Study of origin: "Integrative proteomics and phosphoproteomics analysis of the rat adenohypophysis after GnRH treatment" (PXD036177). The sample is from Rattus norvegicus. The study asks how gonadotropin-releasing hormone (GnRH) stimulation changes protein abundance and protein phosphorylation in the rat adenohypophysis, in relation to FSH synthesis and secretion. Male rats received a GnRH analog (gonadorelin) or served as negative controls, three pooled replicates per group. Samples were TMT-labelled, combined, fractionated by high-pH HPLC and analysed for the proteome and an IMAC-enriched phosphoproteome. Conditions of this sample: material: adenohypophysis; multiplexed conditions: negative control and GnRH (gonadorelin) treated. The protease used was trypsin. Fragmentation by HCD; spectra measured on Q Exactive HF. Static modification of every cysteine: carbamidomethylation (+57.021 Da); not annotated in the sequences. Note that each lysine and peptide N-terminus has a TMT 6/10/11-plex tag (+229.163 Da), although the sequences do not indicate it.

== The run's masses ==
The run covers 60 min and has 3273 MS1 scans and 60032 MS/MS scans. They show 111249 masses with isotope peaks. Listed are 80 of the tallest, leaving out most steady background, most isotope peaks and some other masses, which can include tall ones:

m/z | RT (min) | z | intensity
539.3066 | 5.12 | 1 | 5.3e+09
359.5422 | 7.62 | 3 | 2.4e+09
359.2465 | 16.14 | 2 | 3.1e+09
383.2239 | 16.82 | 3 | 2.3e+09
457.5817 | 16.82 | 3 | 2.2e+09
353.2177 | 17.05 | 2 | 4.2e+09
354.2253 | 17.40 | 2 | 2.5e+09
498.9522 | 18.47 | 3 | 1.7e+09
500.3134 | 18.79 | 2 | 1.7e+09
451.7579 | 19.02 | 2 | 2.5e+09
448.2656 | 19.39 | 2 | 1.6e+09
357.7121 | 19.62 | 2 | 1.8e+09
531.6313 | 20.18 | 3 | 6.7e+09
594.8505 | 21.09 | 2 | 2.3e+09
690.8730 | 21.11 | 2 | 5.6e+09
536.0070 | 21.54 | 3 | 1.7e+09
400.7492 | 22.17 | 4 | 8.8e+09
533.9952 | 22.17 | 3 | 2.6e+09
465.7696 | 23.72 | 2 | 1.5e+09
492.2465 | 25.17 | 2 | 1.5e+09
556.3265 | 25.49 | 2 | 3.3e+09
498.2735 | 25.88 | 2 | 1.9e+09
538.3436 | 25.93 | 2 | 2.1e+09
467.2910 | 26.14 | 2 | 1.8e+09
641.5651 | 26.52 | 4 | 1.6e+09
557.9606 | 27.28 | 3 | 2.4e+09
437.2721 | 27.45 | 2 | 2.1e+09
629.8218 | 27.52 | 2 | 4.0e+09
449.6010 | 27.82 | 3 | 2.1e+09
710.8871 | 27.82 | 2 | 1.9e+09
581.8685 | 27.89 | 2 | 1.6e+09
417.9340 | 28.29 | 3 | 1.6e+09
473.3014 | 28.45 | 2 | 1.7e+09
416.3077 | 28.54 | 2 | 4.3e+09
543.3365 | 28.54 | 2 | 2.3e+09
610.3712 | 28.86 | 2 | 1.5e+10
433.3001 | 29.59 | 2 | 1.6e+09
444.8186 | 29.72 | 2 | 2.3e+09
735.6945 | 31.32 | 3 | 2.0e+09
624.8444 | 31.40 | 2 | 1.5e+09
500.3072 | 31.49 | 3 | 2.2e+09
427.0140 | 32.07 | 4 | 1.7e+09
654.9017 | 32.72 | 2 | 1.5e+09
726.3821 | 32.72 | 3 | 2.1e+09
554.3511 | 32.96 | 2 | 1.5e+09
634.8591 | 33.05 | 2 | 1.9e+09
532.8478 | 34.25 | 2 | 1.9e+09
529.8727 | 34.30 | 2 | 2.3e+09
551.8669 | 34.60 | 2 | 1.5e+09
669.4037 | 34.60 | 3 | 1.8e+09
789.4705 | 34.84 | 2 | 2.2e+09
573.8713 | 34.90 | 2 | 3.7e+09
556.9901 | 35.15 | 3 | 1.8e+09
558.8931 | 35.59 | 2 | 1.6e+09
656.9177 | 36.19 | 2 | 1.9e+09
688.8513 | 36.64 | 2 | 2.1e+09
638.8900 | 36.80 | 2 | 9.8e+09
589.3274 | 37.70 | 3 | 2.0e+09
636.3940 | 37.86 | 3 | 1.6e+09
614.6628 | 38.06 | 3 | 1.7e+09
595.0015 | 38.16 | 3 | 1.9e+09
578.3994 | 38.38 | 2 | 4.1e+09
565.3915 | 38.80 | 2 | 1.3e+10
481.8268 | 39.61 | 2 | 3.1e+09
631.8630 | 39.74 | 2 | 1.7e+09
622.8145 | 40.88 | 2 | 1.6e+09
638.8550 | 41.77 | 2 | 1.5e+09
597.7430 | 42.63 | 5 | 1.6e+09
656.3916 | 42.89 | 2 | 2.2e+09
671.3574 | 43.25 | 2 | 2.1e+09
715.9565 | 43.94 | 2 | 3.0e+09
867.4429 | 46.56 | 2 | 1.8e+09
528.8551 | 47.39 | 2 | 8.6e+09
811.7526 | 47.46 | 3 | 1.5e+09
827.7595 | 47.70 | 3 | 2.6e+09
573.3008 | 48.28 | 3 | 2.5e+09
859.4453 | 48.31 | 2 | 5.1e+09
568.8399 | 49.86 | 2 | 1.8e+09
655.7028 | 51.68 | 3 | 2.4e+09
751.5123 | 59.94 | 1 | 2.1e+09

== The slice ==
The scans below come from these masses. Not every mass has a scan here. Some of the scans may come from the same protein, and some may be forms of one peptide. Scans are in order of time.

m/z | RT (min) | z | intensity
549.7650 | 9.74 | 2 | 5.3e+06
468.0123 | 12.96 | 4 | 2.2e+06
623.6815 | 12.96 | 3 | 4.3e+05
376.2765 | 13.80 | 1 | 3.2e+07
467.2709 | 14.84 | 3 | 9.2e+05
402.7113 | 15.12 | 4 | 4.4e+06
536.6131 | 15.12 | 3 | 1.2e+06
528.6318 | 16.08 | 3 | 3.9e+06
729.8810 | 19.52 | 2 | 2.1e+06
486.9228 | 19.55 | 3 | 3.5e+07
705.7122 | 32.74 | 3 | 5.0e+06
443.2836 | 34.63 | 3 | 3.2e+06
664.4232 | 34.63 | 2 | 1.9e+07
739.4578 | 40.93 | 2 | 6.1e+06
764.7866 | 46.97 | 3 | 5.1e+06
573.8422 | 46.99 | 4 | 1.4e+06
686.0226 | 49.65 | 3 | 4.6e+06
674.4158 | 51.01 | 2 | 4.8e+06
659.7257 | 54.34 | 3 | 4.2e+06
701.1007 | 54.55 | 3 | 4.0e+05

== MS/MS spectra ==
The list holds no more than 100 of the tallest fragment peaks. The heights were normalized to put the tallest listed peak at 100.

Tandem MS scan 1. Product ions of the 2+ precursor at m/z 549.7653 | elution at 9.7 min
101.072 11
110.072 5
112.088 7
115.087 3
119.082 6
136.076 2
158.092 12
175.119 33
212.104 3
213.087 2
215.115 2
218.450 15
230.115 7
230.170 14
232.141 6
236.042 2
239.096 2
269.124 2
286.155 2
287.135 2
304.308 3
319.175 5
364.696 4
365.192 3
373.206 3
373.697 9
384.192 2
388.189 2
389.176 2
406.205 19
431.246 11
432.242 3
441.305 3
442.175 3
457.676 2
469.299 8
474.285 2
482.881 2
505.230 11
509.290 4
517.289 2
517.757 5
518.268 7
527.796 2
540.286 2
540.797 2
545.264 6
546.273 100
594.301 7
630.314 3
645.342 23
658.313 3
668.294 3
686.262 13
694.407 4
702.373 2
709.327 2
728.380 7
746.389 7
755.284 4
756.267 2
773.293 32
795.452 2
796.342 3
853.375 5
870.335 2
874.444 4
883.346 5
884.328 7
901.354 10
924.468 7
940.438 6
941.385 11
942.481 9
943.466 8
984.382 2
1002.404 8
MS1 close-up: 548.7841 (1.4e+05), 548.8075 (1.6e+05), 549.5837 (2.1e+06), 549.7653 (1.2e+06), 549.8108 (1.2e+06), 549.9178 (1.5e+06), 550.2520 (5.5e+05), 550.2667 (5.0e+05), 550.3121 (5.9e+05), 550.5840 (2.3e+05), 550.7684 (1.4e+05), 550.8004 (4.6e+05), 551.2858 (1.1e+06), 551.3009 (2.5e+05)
Peak identities: 175.119 [y1] | 594.301 [y5] | 709.327 [y6] | 505.230 [b2] | 668.294 [b3] | 853.375 [b5] | 158.092 [y1-NH3] | 286.155 [y3-NH3] | 101.072 [imm(Q)] | 112.088 [imm(R-NH3)] | 136.076 [imm(Y)] | 230.170 [intact tag]
ID: CDYQGAR
Estimated probability: 85%
From: Haloacid dehalogenase-like hydrolase domain-containing protein 3 (Hdhd3, A6J7V3)

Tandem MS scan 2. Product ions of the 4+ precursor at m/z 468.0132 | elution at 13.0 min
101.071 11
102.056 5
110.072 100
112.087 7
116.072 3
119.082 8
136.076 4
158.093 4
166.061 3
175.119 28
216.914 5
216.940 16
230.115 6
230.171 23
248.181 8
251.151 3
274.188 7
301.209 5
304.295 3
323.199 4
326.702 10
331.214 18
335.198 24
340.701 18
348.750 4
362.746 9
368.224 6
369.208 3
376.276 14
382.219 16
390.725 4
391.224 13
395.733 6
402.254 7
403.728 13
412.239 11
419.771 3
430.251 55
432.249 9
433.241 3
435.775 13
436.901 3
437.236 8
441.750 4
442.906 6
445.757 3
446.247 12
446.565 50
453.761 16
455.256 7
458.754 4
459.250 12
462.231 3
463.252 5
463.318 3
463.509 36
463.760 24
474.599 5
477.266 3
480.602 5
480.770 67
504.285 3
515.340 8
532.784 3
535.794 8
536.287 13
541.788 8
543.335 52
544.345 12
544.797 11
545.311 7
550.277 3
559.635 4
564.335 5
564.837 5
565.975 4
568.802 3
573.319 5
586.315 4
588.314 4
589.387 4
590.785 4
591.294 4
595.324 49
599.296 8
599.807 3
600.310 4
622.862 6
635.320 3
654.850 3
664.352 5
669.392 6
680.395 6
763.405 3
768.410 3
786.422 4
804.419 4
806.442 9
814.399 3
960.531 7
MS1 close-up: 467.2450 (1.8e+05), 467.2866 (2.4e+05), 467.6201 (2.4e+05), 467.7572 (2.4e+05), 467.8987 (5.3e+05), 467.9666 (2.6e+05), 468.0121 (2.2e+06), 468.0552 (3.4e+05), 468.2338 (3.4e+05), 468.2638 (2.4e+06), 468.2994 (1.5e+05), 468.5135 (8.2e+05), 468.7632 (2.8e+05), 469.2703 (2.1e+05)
Peak identities: 175.119 [y1] | 331.214 [y3²⁺] | 960.531 [y6] | 480.770 [y6²⁺] | 544.797 [y7²⁺] | 595.324 [y8²⁺] | 442.906 [y9³⁺] | 480.602 [y10³⁺] | 301.209 [b1] | 430.251 [b2] | 543.335 [b3] | 680.395 [b4] | 340.701 [b4²⁺] | 391.224 [b5²⁺] | 455.256 [b6²⁺] | 158.093 [y1-NH3] | 535.794 [y7-H2O²⁺] | 536.287 [y7-NH3²⁺] | 586.315 [y8-H2O²⁺] | 654.850 [y9-H2O²⁺] | 412.239 [b2-H2O] | 382.219 [b5-H2O²⁺] | 446.247 [b6-H2O²⁺] | 402.254 [a2] | 515.340 [a3] | 463.509 [p-H2O⁴⁺] | 463.760 [p-NH3⁴⁺] | 230.115 [internal TQ] | 251.151 [internal IH] | 786.422 [internal PSDKE] | 101.071 [imm(Q)] | 102.056 [imm(E)] | 110.072 [imm(H)] | 112.087 [imm(R-NH3)] | 230.171 [intact tag]
ID: AEIHTQPSDKER
Estimated probability: 99%
From: Integrin subunit alpha 6 (Itga6, G3V667)

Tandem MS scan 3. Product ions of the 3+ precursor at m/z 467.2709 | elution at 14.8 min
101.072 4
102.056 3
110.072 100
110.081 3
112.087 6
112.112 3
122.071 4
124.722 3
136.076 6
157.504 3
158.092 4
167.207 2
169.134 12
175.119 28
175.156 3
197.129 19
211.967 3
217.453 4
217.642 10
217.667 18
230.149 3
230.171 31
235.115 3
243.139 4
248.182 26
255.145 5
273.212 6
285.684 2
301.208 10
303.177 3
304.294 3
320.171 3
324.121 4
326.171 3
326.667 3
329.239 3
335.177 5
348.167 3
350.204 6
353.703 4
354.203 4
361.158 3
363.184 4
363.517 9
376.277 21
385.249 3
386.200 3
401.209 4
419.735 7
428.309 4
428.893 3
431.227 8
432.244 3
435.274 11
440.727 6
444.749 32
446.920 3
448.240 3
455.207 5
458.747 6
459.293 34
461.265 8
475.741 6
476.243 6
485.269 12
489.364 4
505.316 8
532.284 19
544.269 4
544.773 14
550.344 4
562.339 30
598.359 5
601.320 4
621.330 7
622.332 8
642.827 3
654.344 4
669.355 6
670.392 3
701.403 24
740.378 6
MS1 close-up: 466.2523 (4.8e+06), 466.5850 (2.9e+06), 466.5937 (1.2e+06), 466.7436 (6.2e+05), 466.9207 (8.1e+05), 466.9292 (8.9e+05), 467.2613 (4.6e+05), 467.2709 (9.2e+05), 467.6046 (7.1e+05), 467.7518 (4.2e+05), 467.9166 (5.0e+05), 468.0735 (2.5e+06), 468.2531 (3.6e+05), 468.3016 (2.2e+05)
Peak identities: 376.277 [y1] | 505.316 [y2] | 562.339 [y3] | 350.204 [y4²⁺] | 329.239 [b1] | 428.309 [b2] | 701.403 [b5] | 419.735 [b6²⁺] | 448.240 [b7²⁺] | 461.265 [p-H2O³⁺] | 102.056 [imm(E)] | 110.072 [imm(H)] | 230.171 [intact tag]
ID: VVASDHGEK
Estimated probability: 99%
From: FAT atypical cadherin 1 (Fat1, A0A8I6AQL3)

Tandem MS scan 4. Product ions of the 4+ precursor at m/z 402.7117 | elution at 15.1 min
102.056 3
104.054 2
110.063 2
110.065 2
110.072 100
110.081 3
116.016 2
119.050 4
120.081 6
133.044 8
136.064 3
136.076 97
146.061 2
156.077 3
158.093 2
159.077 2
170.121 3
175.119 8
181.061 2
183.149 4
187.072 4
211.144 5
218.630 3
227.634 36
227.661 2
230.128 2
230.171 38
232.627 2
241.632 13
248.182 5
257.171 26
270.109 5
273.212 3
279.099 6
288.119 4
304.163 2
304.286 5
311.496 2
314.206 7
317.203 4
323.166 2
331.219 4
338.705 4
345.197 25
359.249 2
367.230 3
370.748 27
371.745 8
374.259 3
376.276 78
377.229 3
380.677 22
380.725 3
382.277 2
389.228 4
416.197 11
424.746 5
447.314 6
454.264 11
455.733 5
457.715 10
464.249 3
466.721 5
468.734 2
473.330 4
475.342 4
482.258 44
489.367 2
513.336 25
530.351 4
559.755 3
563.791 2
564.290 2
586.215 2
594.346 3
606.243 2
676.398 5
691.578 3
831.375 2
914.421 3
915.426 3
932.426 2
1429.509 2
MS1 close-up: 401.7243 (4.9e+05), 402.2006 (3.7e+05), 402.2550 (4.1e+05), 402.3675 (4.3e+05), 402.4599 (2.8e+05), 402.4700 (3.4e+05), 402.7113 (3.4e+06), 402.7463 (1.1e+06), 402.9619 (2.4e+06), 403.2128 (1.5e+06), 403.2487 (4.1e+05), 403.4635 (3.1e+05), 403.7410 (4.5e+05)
Peak identities: 376.276 [y1] | 513.336 [y2] | 257.171 [y2²⁺] | 676.398 [y3] | 338.705 [y3²⁺] | 389.228 [y4²⁺] | 424.746 [y5²⁺] | 563.791 [y7²⁺] | 345.197 [b1] | 482.258 [b2] | 241.632 [b2²⁺] | 323.166 [b3²⁺] | 380.677 [b4²⁺] | 831.375 [b5] | 416.197 [b5²⁺] | 932.426 [b6] | 466.721 [b6²⁺] | 359.249 [y1-NH3] | 464.249 [b2-H2O] | 232.627 [b2-H2O²⁺] | 914.421 [b6-H2O] | 457.715 [b6-H2O²⁺] | 317.203 [a1] | 454.264 [a2] | 159.077 [internal DA-CO] | 187.072 [internal DA] | 270.109 [internal DAT-H2O] | 279.099 [internal YD] | 288.119 [internal DAT] | 110.072 [imm(H)] | 136.076 [imm(Y)] | 230.171 [intact tag] | 564.290 [y7²⁺ iso1] | 915.426 [b6-H2O iso1]
ID: DHYDATYHK
Estimated probability: 99%
From: Integrin subunit alpha 6 (Itga6, G3V667)

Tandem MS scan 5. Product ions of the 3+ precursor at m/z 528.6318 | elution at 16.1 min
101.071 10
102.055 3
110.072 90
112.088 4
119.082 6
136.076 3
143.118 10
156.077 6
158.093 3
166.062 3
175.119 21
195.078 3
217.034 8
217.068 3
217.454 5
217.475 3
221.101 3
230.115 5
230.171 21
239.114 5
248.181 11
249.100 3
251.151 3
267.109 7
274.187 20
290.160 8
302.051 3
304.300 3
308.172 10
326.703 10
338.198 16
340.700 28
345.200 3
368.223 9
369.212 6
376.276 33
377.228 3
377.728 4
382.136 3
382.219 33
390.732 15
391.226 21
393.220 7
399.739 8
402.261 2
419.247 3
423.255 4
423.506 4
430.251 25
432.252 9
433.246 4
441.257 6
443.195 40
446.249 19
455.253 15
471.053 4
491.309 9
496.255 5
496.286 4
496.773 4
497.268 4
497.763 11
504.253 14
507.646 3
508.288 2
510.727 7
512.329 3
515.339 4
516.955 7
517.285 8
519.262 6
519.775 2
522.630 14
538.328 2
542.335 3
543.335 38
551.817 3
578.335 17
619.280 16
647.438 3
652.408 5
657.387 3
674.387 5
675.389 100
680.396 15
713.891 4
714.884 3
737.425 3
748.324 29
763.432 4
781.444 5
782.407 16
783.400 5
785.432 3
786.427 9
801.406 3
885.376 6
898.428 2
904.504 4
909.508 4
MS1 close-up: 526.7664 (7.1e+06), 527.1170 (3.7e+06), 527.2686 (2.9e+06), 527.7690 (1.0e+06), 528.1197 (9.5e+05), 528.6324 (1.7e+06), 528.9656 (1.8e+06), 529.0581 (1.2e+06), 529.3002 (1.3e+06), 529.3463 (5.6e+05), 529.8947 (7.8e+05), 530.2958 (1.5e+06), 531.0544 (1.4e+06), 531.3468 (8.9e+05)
Compared with scan 2, the neutral mass is about 285.15 Da lighter. Shared peaks include that scan's b2, b3, b4, b4²⁺, b5²⁺ and b6²⁺. Moved by the same mass, divided by the ion's charge: scan 2's y6 to 675.389 (y4 here), y6²⁺ to 338.198 (y4²⁺ here).
Peak identities: 376.276 [y1] | 491.309 [y2] | 578.335 [y3] | 675.389 [y4] | 338.198 [y4²⁺] | 904.504 [y6] | 430.251 [b2] | 543.335 [b3] | 680.396 [b4] | 340.700 [b4²⁺] | 781.444 [b5] | 391.226 [b5²⁺] | 909.508 [b6] | 455.253 [b6²⁺] | 785.432 [y5-H2O] | 786.427 [y5-NH3] | 393.220 [y5-H2O²⁺] | 763.432 [b5-H2O] | 382.219 [b5-H2O²⁺] | 446.249 [b6-H2O²⁺] | 402.261 [a2] | 515.339 [a3] | 522.630 [p-H2O³⁺] | 230.115 [internal TQ] | 239.114 [internal HT] | 251.151 [internal IH] | 101.071 [imm(Q)] | 102.055 [imm(E)] | 110.072 [imm(H)] | 230.171 [intact tag]
ID: AEIHTQPSDK
Estimated probability: 99%
From: Integrin subunit alpha 6 (Itga6, G3V667)

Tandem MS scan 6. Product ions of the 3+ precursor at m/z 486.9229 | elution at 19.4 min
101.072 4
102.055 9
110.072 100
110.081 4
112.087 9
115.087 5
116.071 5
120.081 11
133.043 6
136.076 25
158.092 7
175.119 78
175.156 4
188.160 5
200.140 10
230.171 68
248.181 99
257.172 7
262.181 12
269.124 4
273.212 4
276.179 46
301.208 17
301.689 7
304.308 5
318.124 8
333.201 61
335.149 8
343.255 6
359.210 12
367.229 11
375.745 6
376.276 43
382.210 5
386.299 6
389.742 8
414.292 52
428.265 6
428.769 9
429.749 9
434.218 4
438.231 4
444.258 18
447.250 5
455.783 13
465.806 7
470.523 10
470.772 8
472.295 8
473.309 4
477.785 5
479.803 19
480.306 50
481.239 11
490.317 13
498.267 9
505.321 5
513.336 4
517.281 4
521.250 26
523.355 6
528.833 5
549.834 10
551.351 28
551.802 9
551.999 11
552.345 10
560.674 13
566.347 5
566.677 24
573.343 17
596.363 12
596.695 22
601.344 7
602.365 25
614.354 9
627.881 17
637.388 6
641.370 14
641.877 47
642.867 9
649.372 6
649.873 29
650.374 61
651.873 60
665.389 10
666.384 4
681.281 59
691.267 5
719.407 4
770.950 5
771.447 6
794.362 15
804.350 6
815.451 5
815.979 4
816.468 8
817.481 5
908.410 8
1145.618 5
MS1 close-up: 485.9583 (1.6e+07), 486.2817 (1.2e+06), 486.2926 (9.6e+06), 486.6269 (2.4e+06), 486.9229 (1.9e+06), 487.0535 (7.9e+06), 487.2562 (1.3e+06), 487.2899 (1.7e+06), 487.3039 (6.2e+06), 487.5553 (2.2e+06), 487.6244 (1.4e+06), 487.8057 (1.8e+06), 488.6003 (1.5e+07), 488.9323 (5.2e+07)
Peak identities: 175.119 [y1] | 335.149 [y2] | 434.218 [y3] | 521.250 [y4] | 681.281 [y5] | 794.362 [y6] | 908.410 [y7] | 301.208 [b1] | 414.292 [b2] | 551.351 [b3] | 276.179 [b3²⁺] | 665.389 [b4] | 333.201 [b4²⁺] | 389.742 [b5²⁺] | 158.092 [y1-NH3] | 318.124 [y2-NH3] | 273.212 [a1] | 386.299 [a2] | 523.355 [a3] | 110.072 [imm(H)] | 112.087 [imm(R-NH3)] | 133.043 [imm(C(cam))] | 230.171 [intact tag]
ID: AIHNICSVCR
Estimated probability: 99%
From: Transportin 3 (Tnpo3, D4AAM0)

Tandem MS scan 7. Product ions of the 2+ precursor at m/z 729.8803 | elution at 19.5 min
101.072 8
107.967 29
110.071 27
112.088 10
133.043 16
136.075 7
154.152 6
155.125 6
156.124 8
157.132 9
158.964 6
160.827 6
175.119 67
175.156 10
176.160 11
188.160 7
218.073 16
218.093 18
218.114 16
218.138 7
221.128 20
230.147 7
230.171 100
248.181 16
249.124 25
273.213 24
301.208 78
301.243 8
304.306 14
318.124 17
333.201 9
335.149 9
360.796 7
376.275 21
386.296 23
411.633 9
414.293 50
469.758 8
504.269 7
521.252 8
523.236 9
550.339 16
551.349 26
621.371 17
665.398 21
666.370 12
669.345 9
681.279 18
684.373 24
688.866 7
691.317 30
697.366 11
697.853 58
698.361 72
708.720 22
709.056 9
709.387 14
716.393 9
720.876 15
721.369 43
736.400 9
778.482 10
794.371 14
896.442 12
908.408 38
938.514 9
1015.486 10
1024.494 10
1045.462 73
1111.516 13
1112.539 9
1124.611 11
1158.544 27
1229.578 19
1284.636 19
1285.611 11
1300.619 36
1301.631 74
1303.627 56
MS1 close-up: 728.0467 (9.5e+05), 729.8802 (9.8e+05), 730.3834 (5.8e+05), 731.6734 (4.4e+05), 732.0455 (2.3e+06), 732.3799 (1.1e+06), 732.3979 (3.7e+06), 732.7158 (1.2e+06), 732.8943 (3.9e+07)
Same neutral mass as scan 6, in a different charge state and at about the same time. Recurring here: that scan's b3, b4, y1, y2, y4, y5, y6 and y7.
Peak identities: 175.119 [y1] | 335.149 [y2] | 521.252 [y4] | 681.279 [y5] | 794.371 [y6] | 908.408 [y7] | 1045.462 [y8] | 523.236 [y8²⁺] | 1158.544 [y9] | 301.208 [b1] | 414.293 [b2] | 551.349 [b3] | 665.398 [b4] | 778.482 [b5] | 938.514 [b6] | 469.758 [b6²⁺] | 1124.611 [b8] | 1284.636 [b9] | 318.124 [y2-NH3] | 504.269 [b7-H2O²⁺] | 273.213 [a1] | 386.296 [a2] | 720.876 [p-H2O²⁺] | 721.369 [p-NH3²⁺] | 110.071 [imm(H)] | 112.088 [imm(R-NH3)] | 133.043 [imm(C(cam))] | 230.171 [intact tag]
ID: AIHNICSVCR
Estimated probability: 99%
From: Transportin 3 (Tnpo3, D4AAM0)

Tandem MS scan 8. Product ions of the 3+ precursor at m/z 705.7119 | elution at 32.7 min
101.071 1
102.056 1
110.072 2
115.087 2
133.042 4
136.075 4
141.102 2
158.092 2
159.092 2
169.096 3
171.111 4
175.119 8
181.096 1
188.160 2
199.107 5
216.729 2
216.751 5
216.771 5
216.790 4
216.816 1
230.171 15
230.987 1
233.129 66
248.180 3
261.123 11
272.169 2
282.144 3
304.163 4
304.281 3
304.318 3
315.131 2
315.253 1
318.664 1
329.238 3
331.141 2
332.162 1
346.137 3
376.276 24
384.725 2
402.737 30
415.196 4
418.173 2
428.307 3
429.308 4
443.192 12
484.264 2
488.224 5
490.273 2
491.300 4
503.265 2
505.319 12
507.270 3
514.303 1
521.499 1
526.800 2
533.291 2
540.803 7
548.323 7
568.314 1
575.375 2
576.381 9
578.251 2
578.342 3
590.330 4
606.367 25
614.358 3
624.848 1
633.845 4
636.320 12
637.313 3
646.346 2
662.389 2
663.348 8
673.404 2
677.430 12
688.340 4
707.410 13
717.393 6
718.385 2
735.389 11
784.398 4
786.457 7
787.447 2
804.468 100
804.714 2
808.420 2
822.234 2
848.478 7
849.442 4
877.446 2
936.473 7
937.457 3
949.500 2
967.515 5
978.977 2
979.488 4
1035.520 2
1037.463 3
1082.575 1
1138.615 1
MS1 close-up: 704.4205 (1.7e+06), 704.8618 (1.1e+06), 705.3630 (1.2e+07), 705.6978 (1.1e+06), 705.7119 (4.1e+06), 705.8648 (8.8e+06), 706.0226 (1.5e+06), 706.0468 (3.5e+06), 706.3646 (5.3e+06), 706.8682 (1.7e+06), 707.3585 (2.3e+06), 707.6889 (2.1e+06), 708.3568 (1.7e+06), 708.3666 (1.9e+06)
Peak identities: 376.276 [y1] | 491.300 [y2] | 548.323 [y3] | 663.348 [y4] | 849.442 [y5] | 936.473 [y6] | 1035.520 [y7] | 490.273 [b4²⁺] | 540.803 [b5²⁺] | 590.330 [b6²⁺] | 633.845 [b7²⁺] | 784.398 [b9²⁺] | 624.848 [b7-H2O²⁺] | 718.385 [b8-NH3²⁺] | 133.042 [imm(C(cam))] | 159.092 [imm(W)] | 230.171 [intact tag]
ID: KCMTTVSWDGDK
Estimated probability: 90%
From: Retinol-binding protein 1 (Rbp1, P02696)

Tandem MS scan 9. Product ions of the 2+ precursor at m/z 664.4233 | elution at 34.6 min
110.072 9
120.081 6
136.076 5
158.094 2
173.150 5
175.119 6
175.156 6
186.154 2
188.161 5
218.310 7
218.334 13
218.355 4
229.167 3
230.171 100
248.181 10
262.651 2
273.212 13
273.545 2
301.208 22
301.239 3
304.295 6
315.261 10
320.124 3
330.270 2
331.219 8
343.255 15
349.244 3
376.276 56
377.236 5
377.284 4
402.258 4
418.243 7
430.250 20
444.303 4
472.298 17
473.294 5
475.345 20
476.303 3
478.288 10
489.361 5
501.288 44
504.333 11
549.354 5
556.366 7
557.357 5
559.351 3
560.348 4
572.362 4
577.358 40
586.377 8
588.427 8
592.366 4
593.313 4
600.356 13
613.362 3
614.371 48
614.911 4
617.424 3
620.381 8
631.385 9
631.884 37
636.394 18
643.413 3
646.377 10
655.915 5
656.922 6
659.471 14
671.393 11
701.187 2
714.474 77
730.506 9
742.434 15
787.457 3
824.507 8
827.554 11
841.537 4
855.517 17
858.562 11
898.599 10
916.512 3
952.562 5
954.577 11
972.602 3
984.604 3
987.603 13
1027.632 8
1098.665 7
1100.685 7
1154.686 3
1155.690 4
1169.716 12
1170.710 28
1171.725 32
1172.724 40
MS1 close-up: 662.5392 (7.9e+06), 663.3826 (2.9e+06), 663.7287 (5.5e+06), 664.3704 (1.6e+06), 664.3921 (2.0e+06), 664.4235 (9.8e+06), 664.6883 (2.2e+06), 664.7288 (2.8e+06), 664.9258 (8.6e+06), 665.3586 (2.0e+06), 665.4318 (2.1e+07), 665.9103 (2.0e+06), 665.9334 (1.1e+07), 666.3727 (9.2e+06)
Peak identities: 376.276 [y1] | 504.333 [y2] | 617.424 [y3] | 714.474 [y4] | 827.554 [y5] | 898.599 [y6] | 1027.632 [y7] | 301.208 [b1] | 430.250 [b2] | 501.288 [b3] | 614.371 [b4] | 824.507 [b6] | 952.562 [b7] | 273.212 [a1] | 402.258 [a2] | 473.294 [a3] | 586.377 [a4] | 655.915 [p-NH3²⁺] | 230.171 [intact tag]
ID: AEALPLQK
Estimated probability: 99%
From: Integrin subunit alpha 6 (Itga6, G3V667)

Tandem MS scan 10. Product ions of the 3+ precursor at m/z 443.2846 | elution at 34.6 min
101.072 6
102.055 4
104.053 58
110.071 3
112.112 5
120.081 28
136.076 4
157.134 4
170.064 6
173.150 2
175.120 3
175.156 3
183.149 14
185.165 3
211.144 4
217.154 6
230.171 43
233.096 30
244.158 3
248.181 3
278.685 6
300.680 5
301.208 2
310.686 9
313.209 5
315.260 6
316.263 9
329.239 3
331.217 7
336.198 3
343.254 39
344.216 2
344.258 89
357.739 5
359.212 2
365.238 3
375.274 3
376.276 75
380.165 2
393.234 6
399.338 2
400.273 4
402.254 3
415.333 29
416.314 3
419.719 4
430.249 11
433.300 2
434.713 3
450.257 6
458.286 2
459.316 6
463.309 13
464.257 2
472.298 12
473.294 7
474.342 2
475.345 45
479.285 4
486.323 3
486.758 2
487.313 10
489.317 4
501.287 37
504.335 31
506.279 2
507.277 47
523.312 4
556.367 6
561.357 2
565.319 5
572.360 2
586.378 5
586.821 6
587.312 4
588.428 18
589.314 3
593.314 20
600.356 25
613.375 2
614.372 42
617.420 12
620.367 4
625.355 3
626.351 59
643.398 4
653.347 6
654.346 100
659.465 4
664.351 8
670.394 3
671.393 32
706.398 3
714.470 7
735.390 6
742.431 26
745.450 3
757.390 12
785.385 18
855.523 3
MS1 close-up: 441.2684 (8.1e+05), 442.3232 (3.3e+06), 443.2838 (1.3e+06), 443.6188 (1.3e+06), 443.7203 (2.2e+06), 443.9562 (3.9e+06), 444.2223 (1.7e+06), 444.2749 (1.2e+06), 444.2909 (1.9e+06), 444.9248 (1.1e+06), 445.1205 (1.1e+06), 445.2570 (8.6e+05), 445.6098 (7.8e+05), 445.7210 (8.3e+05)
The same neutral mass as scan 9, in a different charge state and at about the same time. Recurring here: scan 9's b1, b2, b3, b4, y1, y2, y3 and y4.
Peak identities: 376.276 [y1] | 504.335 [y2] | 617.420 [y3] | 714.470 [y4] | 357.739 [y4²⁺] | 301.208 [b1] | 430.249 [b2] | 501.287 [b3] | 614.372 [b4] | 486.323 [y2-H2O] | 487.313 [y2-NH3] | 244.158 [y2-NH3²⁺] | 402.254 [a2] | 473.294 [a3] | 586.378 [a4] | 101.072 [imm(Q)] | 102.055 [imm(E)] | 230.171 [intact tag]
ID: AEALPLQK
Estimated probability: 99%
From: Integrin subunit alpha 6 (Itga6, G3V667)

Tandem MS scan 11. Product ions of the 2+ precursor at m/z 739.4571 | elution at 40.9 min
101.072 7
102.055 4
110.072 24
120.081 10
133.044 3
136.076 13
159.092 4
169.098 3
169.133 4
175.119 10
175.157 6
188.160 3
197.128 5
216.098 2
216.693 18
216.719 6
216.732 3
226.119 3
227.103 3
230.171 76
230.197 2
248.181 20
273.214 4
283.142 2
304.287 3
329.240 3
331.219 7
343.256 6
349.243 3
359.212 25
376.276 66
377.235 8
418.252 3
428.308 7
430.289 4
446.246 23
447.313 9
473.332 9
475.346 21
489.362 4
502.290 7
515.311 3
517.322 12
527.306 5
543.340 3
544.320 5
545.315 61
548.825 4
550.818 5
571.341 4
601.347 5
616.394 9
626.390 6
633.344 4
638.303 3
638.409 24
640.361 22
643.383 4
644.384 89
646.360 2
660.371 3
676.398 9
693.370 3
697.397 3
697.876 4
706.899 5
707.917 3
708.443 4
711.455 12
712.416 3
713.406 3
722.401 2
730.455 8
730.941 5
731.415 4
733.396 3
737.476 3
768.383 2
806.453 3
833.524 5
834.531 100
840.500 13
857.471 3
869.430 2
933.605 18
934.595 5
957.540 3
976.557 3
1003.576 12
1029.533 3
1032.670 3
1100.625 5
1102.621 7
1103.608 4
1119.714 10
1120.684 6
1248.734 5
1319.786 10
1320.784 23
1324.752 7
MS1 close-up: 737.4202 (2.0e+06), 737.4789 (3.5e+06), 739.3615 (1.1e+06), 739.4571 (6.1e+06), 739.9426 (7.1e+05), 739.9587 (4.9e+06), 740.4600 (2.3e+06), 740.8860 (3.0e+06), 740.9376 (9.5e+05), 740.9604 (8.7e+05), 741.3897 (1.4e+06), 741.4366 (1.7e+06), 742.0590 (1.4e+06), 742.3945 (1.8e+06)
Peak identities: 376.276 [y1] | 475.346 [y2] | 638.409 [y3] | 737.476 [y4] | 834.531 [y5] | 933.605 [y6] | 1032.670 [y7] | 359.212 [b1] | 446.246 [b2] | 545.315 [b3] | 644.384 [b4] | 840.500 [b6] | 1003.576 [b7] | 527.306 [b3-H2O] | 331.219 [a1] | 418.252 [a2] | 517.322 [a3] | 730.455 [p-H2O²⁺] | 730.941 [p-NH3²⁺] | 169.133 [internal VP-CO] | 197.128 [internal VP] | 102.055 [imm(E)] | 136.076 [imm(Y)] | 230.171 [intact tag]
ID: ESVVPVYVK
Estimated probability: 99%
From: FAT atypical cadherin 1 (Fat1, A0A8I6AQL3)

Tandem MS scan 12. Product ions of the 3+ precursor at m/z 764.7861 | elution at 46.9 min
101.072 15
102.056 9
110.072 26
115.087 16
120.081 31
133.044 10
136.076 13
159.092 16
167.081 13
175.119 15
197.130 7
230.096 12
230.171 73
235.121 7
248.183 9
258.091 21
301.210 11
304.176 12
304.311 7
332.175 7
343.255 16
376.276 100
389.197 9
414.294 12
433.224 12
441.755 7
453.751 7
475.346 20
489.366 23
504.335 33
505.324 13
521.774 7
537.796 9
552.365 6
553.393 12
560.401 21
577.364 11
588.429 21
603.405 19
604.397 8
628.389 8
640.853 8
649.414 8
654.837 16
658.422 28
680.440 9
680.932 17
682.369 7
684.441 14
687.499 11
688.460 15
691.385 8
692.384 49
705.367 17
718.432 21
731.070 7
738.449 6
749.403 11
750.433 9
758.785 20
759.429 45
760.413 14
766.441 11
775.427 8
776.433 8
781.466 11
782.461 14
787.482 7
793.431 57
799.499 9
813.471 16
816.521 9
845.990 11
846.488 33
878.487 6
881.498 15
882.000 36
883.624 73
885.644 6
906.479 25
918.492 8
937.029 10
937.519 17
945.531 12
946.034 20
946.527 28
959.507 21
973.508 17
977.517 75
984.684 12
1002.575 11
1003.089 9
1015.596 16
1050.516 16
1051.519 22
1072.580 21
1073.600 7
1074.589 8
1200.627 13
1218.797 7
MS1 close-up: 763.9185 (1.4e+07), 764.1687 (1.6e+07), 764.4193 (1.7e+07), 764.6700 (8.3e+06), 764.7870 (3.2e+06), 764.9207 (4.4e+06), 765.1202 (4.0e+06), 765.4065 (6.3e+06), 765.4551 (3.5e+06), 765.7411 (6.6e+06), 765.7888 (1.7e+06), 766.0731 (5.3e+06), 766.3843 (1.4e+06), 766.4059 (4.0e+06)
Peak identities: 376.276 [y1] | 475.346 [y2] | 588.429 [y3] | 687.499 [y4] | 883.624 [y6] | 984.684 [y7] | 1218.797 [y9] | 658.422 [y10²⁺] | 301.210 [b1] | 906.479 [b6] | 977.517 [b7] | 654.837 [b10²⁺] | 705.367 [b11²⁺] | 552.365 [y8-H2O²⁺] | 649.414 [y10-H2O²⁺] | 959.507 [b7-H2O] | 878.487 [a6] | 758.785 [p-H2O³⁺] | 332.175 [internal PPH] | 433.224 [internal PPHT] | 102.056 [imm(E)] | 110.072 [imm(H)] | 120.081 [imm(F)] | 230.171 [intact tag]
ID: AEISEFAPPHTPVVLVK
Estimated probability: 98%
From: FAT atypical cadherin 1 (Fat1, A0A8I6AQL3)
Likely co-fragmented peptide: AIYDTPCIQAESDKWQQALK (4+), giving 414.294 [b2] | 560.401 [y3] | 688.460 [y4] | 692.384 [b4] | 793.431 [b5] | 816.521 [y5] | 1050.516 [b7]

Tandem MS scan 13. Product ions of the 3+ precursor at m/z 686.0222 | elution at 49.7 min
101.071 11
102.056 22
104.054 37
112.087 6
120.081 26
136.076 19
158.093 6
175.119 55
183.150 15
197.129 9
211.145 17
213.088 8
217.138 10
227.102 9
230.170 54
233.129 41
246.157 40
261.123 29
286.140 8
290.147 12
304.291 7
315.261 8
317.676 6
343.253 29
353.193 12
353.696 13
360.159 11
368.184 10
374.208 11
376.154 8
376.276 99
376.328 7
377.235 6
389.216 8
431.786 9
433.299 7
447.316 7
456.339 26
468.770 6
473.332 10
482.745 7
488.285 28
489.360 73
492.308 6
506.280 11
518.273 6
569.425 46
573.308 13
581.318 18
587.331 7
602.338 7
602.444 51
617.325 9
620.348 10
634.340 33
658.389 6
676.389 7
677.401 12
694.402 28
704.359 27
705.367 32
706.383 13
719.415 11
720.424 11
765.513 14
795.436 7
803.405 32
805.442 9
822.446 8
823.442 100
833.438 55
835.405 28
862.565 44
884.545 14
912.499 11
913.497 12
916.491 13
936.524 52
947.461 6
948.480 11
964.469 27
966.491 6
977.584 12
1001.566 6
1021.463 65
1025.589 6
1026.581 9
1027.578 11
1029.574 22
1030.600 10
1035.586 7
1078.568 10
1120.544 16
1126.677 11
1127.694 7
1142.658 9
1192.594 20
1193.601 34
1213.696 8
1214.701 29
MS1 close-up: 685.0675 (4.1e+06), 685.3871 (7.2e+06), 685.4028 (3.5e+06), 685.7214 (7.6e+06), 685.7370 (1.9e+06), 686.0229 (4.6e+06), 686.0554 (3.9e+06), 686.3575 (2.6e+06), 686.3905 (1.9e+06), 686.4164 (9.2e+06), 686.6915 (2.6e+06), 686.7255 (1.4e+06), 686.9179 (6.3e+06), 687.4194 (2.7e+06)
Peak identities: 175.119 [y1] | 290.147 [y2] | 389.216 [y3] | 488.285 [y4] | 617.325 [y5] | 704.359 [y6] | 835.405 [y7] | 1021.463 [y9] | 1120.544 [y10] | 581.318 [b3] | 694.402 [b4] | 823.442 [b5] | 936.524 [b6] | 1035.586 [b7] | 158.093 [y1-NH3] | 676.389 [b4-H2O] | 805.442 [b5-H2O] | 286.140 [internal VGE] | 102.056 [imm(E)] | 104.054 [imm(M)] | 112.087 [imm(R-NH3)] | 136.076 [imm(Y)] | 230.170 [intact tag]
ID: YTSIELVGEMSEVVDR
Estimated probability: 99%
From: Transportin 3 (Tnpo3, D4AAM0)
Likely co-fragmented peptide: FEQAQMLDPYLIK (3+), giving 376.276 [y1] | 489.360 [y2] | 506.280 [b2] | 602.444 [y3] | 634.340 [b3] | 765.513 [y4] | 833.438 [b5] | 862.565 [y5] | 977.584 [y6] | 1192.594 [b8]

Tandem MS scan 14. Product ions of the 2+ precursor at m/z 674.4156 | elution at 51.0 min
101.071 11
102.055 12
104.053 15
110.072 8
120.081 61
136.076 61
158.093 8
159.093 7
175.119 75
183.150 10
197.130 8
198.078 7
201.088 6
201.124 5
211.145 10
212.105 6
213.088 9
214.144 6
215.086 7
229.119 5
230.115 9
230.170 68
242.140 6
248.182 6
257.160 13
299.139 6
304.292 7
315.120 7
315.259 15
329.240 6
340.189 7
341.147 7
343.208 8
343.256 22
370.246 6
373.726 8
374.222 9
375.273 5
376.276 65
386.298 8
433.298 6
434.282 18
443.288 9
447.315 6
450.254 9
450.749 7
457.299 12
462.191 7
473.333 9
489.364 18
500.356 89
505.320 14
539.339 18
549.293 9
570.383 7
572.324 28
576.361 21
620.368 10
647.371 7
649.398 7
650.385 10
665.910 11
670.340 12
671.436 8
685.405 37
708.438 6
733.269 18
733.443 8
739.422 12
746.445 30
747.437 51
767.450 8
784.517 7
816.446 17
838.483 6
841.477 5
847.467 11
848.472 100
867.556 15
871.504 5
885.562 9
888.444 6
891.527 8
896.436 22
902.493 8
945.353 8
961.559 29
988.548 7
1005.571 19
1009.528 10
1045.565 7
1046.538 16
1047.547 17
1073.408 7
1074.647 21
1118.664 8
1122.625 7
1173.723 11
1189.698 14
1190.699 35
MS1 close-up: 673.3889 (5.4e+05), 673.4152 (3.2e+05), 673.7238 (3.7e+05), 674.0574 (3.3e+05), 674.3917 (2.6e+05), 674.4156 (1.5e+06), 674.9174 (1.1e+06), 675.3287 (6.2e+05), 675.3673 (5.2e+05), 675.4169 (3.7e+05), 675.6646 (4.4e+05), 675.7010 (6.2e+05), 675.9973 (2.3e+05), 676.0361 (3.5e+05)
Peak identities: 175.119 [y1] | 500.356 [y4] | 891.527 [y7] | 1005.571 [y8] | 343.256 [b1] | 457.299 [b2] | 620.368 [b3] | 733.443 [b4] | 848.472 [b5] | 961.559 [b6] | 1074.647 [b7] | 1173.723 [b8] | 158.093 [y1-NH3] | 257.160 [y2-NH3] | 370.246 [y3-NH3] | 988.548 [y8-NH3] | 315.259 [a1] | 665.910 [p-NH3²⁺] | 136.076 [imm(Y)] | 230.170 [intact tag]
ID: LNYLDILVR
Estimated probability: 99%
From: Integrin subunit alpha 6 (Itga6, G3V667)

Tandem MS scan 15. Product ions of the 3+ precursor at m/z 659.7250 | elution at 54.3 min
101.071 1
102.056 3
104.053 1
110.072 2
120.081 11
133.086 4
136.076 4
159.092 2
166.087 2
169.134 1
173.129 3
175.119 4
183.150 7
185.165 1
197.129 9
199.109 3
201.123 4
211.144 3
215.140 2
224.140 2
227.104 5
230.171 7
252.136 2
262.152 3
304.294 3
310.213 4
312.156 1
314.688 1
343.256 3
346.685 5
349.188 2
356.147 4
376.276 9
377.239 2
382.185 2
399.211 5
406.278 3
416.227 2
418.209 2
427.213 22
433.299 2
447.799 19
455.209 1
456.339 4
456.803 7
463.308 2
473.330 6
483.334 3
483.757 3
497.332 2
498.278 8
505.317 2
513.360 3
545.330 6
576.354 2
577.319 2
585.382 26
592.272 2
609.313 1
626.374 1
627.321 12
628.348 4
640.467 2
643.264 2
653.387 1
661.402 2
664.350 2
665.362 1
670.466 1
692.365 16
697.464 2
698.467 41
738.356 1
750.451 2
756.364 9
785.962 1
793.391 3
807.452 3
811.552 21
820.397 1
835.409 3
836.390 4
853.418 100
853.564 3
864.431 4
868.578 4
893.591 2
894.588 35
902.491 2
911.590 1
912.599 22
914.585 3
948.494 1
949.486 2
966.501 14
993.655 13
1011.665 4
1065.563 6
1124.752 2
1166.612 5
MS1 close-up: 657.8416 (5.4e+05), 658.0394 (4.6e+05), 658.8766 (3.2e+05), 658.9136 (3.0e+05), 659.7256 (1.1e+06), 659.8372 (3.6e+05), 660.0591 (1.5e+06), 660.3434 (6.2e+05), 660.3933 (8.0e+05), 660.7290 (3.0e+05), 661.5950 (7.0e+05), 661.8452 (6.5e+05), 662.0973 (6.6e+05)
Peak identities: 175.119 [y1] | 262.152 [y2] | 399.211 [y3] | 498.278 [y4] | 627.321 [y5] | 756.364 [y6] | 853.418 [y7] | 427.213 [y7²⁺] | 966.501 [y8] | 483.757 [y8²⁺] | 1065.563 [y9] | 1166.612 [y10] | 343.256 [b1] | 456.339 [b2] | 585.382 [b3] | 698.467 [b4] | 811.552 [b5] | 912.599 [b6] | 1011.665 [b7] | 1124.752 [b8] | 382.185 [y3-NH3] | 609.313 [y5-H2O] | 738.356 [y6-H2O] | 835.409 [y7-H2O] | 836.390 [y7-NH3] | 418.209 [y7-H2O²⁺] | 948.494 [y8-H2O] | 894.588 [b6-H2O] | 993.655 [b7-H2O] | 173.129 [internal TV-CO] | 183.150 [internal LP-CO] | 197.129 [internal LT-H2O] | 199.109 [internal PE-CO] | 201.123 [internal TV] | 211.144 [internal LP] | 215.140 [internal LT] | 227.104 [internal PE] | 310.213 [internal VLP] | 356.147 [internal PEE] | 592.272 [internal PEEVH] | 102.056 [imm(E)] | 110.072 [imm(H)] | 230.171 [intact tag]
ID: LLEILTVLPEEVHSR
Estimated probability: 99%
From: Transportin 3 (Tnpo3, D4AAM0)

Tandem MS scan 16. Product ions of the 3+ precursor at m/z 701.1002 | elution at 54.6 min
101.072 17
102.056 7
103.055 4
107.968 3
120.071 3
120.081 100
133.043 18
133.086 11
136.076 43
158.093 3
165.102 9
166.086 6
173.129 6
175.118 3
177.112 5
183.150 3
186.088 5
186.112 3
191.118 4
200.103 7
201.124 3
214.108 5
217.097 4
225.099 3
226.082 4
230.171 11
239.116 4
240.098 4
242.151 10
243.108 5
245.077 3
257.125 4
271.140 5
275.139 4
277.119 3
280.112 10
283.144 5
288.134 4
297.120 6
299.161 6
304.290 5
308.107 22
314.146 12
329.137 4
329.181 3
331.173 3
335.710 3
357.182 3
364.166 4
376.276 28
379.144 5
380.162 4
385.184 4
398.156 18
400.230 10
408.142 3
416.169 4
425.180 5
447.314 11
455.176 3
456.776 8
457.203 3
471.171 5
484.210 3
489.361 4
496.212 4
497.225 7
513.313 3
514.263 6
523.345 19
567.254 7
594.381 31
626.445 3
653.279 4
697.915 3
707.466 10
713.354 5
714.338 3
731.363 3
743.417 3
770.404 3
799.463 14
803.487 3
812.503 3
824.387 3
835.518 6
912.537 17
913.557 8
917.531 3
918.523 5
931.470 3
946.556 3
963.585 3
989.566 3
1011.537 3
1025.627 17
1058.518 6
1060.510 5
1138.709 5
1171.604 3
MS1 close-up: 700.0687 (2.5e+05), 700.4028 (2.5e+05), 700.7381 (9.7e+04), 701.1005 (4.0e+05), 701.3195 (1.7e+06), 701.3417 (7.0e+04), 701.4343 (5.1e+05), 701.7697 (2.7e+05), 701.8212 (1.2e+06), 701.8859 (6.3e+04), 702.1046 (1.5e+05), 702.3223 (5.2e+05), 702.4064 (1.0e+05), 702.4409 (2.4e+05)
Peak identities: 376.276 [y1] | 523.345 [y2] | 594.381 [y3] | 707.466 [y4] | 835.518 [y5] | 963.585 [y6] | 912.537 [b6] | 1025.627 [b7] | 1138.709 [b8] | 946.556 [y6-NH3] | 101.072 [imm(Q)] | 102.056 [imm(E)] | 120.081 [imm(F)] | 230.171 [intact tag]
ID: AQLQELLLQQIAFK
Estimated probability: 99%
From: Transcription factor Dp-2 (Tfdp2, A0ABK0LN42)

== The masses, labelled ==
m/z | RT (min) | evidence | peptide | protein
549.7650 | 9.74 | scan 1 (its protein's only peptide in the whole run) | CDYQGAR | Hdhd3 (rests on one peptide)
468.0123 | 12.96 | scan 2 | AEIHTQPSDKER | Itga6
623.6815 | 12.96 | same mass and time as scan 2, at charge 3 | AEIHTQPSDKER | Itga6
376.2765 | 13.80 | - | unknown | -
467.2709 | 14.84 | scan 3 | VVASDHGEK | Fat1
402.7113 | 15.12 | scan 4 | DHYDATYHK | Itga6
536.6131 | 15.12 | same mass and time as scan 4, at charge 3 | DHYDATYHK | Itga6
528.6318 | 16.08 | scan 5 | AEIHTQPSDK | Itga6
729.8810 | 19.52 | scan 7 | AIHNICSVCR | Tnpo3
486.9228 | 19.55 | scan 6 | AIHNICSVCR | Tnpo3
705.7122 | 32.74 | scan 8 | KCMTTVSWDGDK | Rbp1
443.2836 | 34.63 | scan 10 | AEALPLQK | Itga6
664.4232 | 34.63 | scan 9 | AEALPLQK | Itga6
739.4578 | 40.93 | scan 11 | ESVVPVYVK | Fat1
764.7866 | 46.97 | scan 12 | AEISEFAPPHTPVVLVK | Fat1
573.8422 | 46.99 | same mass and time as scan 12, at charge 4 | AEISEFAPPHTPVVLVK | Fat1
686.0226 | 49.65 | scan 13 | YTSIELVGEMSEVVDR | Tnpo3
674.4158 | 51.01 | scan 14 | LNYLDILVR | Itga6
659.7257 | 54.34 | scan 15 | LLEILTVLPEEVHSR | Tnpo3
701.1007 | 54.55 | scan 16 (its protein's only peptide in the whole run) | AQLQELLLQQIAFK | Tfdp2 (rests on one peptide)

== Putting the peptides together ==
- Scans 2, 4, 5, 9, 10 and 14: 5 peptides of Integrin subunit alpha 6 (Itga6, G3V667). These scans cover residues 69-76, 1007-1015 and 1087-1107 of its 1112 residues.
- Scans 3, 11 and 12: 3 peptides of FAT atypical cadherin 1 (Fat1, A0A8I6AQL3). These scans cover residues 375-391, 2708-2716 and 2911-2919 of its 4644 residues.
- Scans 6, 7, 13 and 15: 3 peptides of Transportin 3 (Tnpo3, D4AAM0). These scans cover residues 143-157, 479-494 and 522-531 of its 923 residues.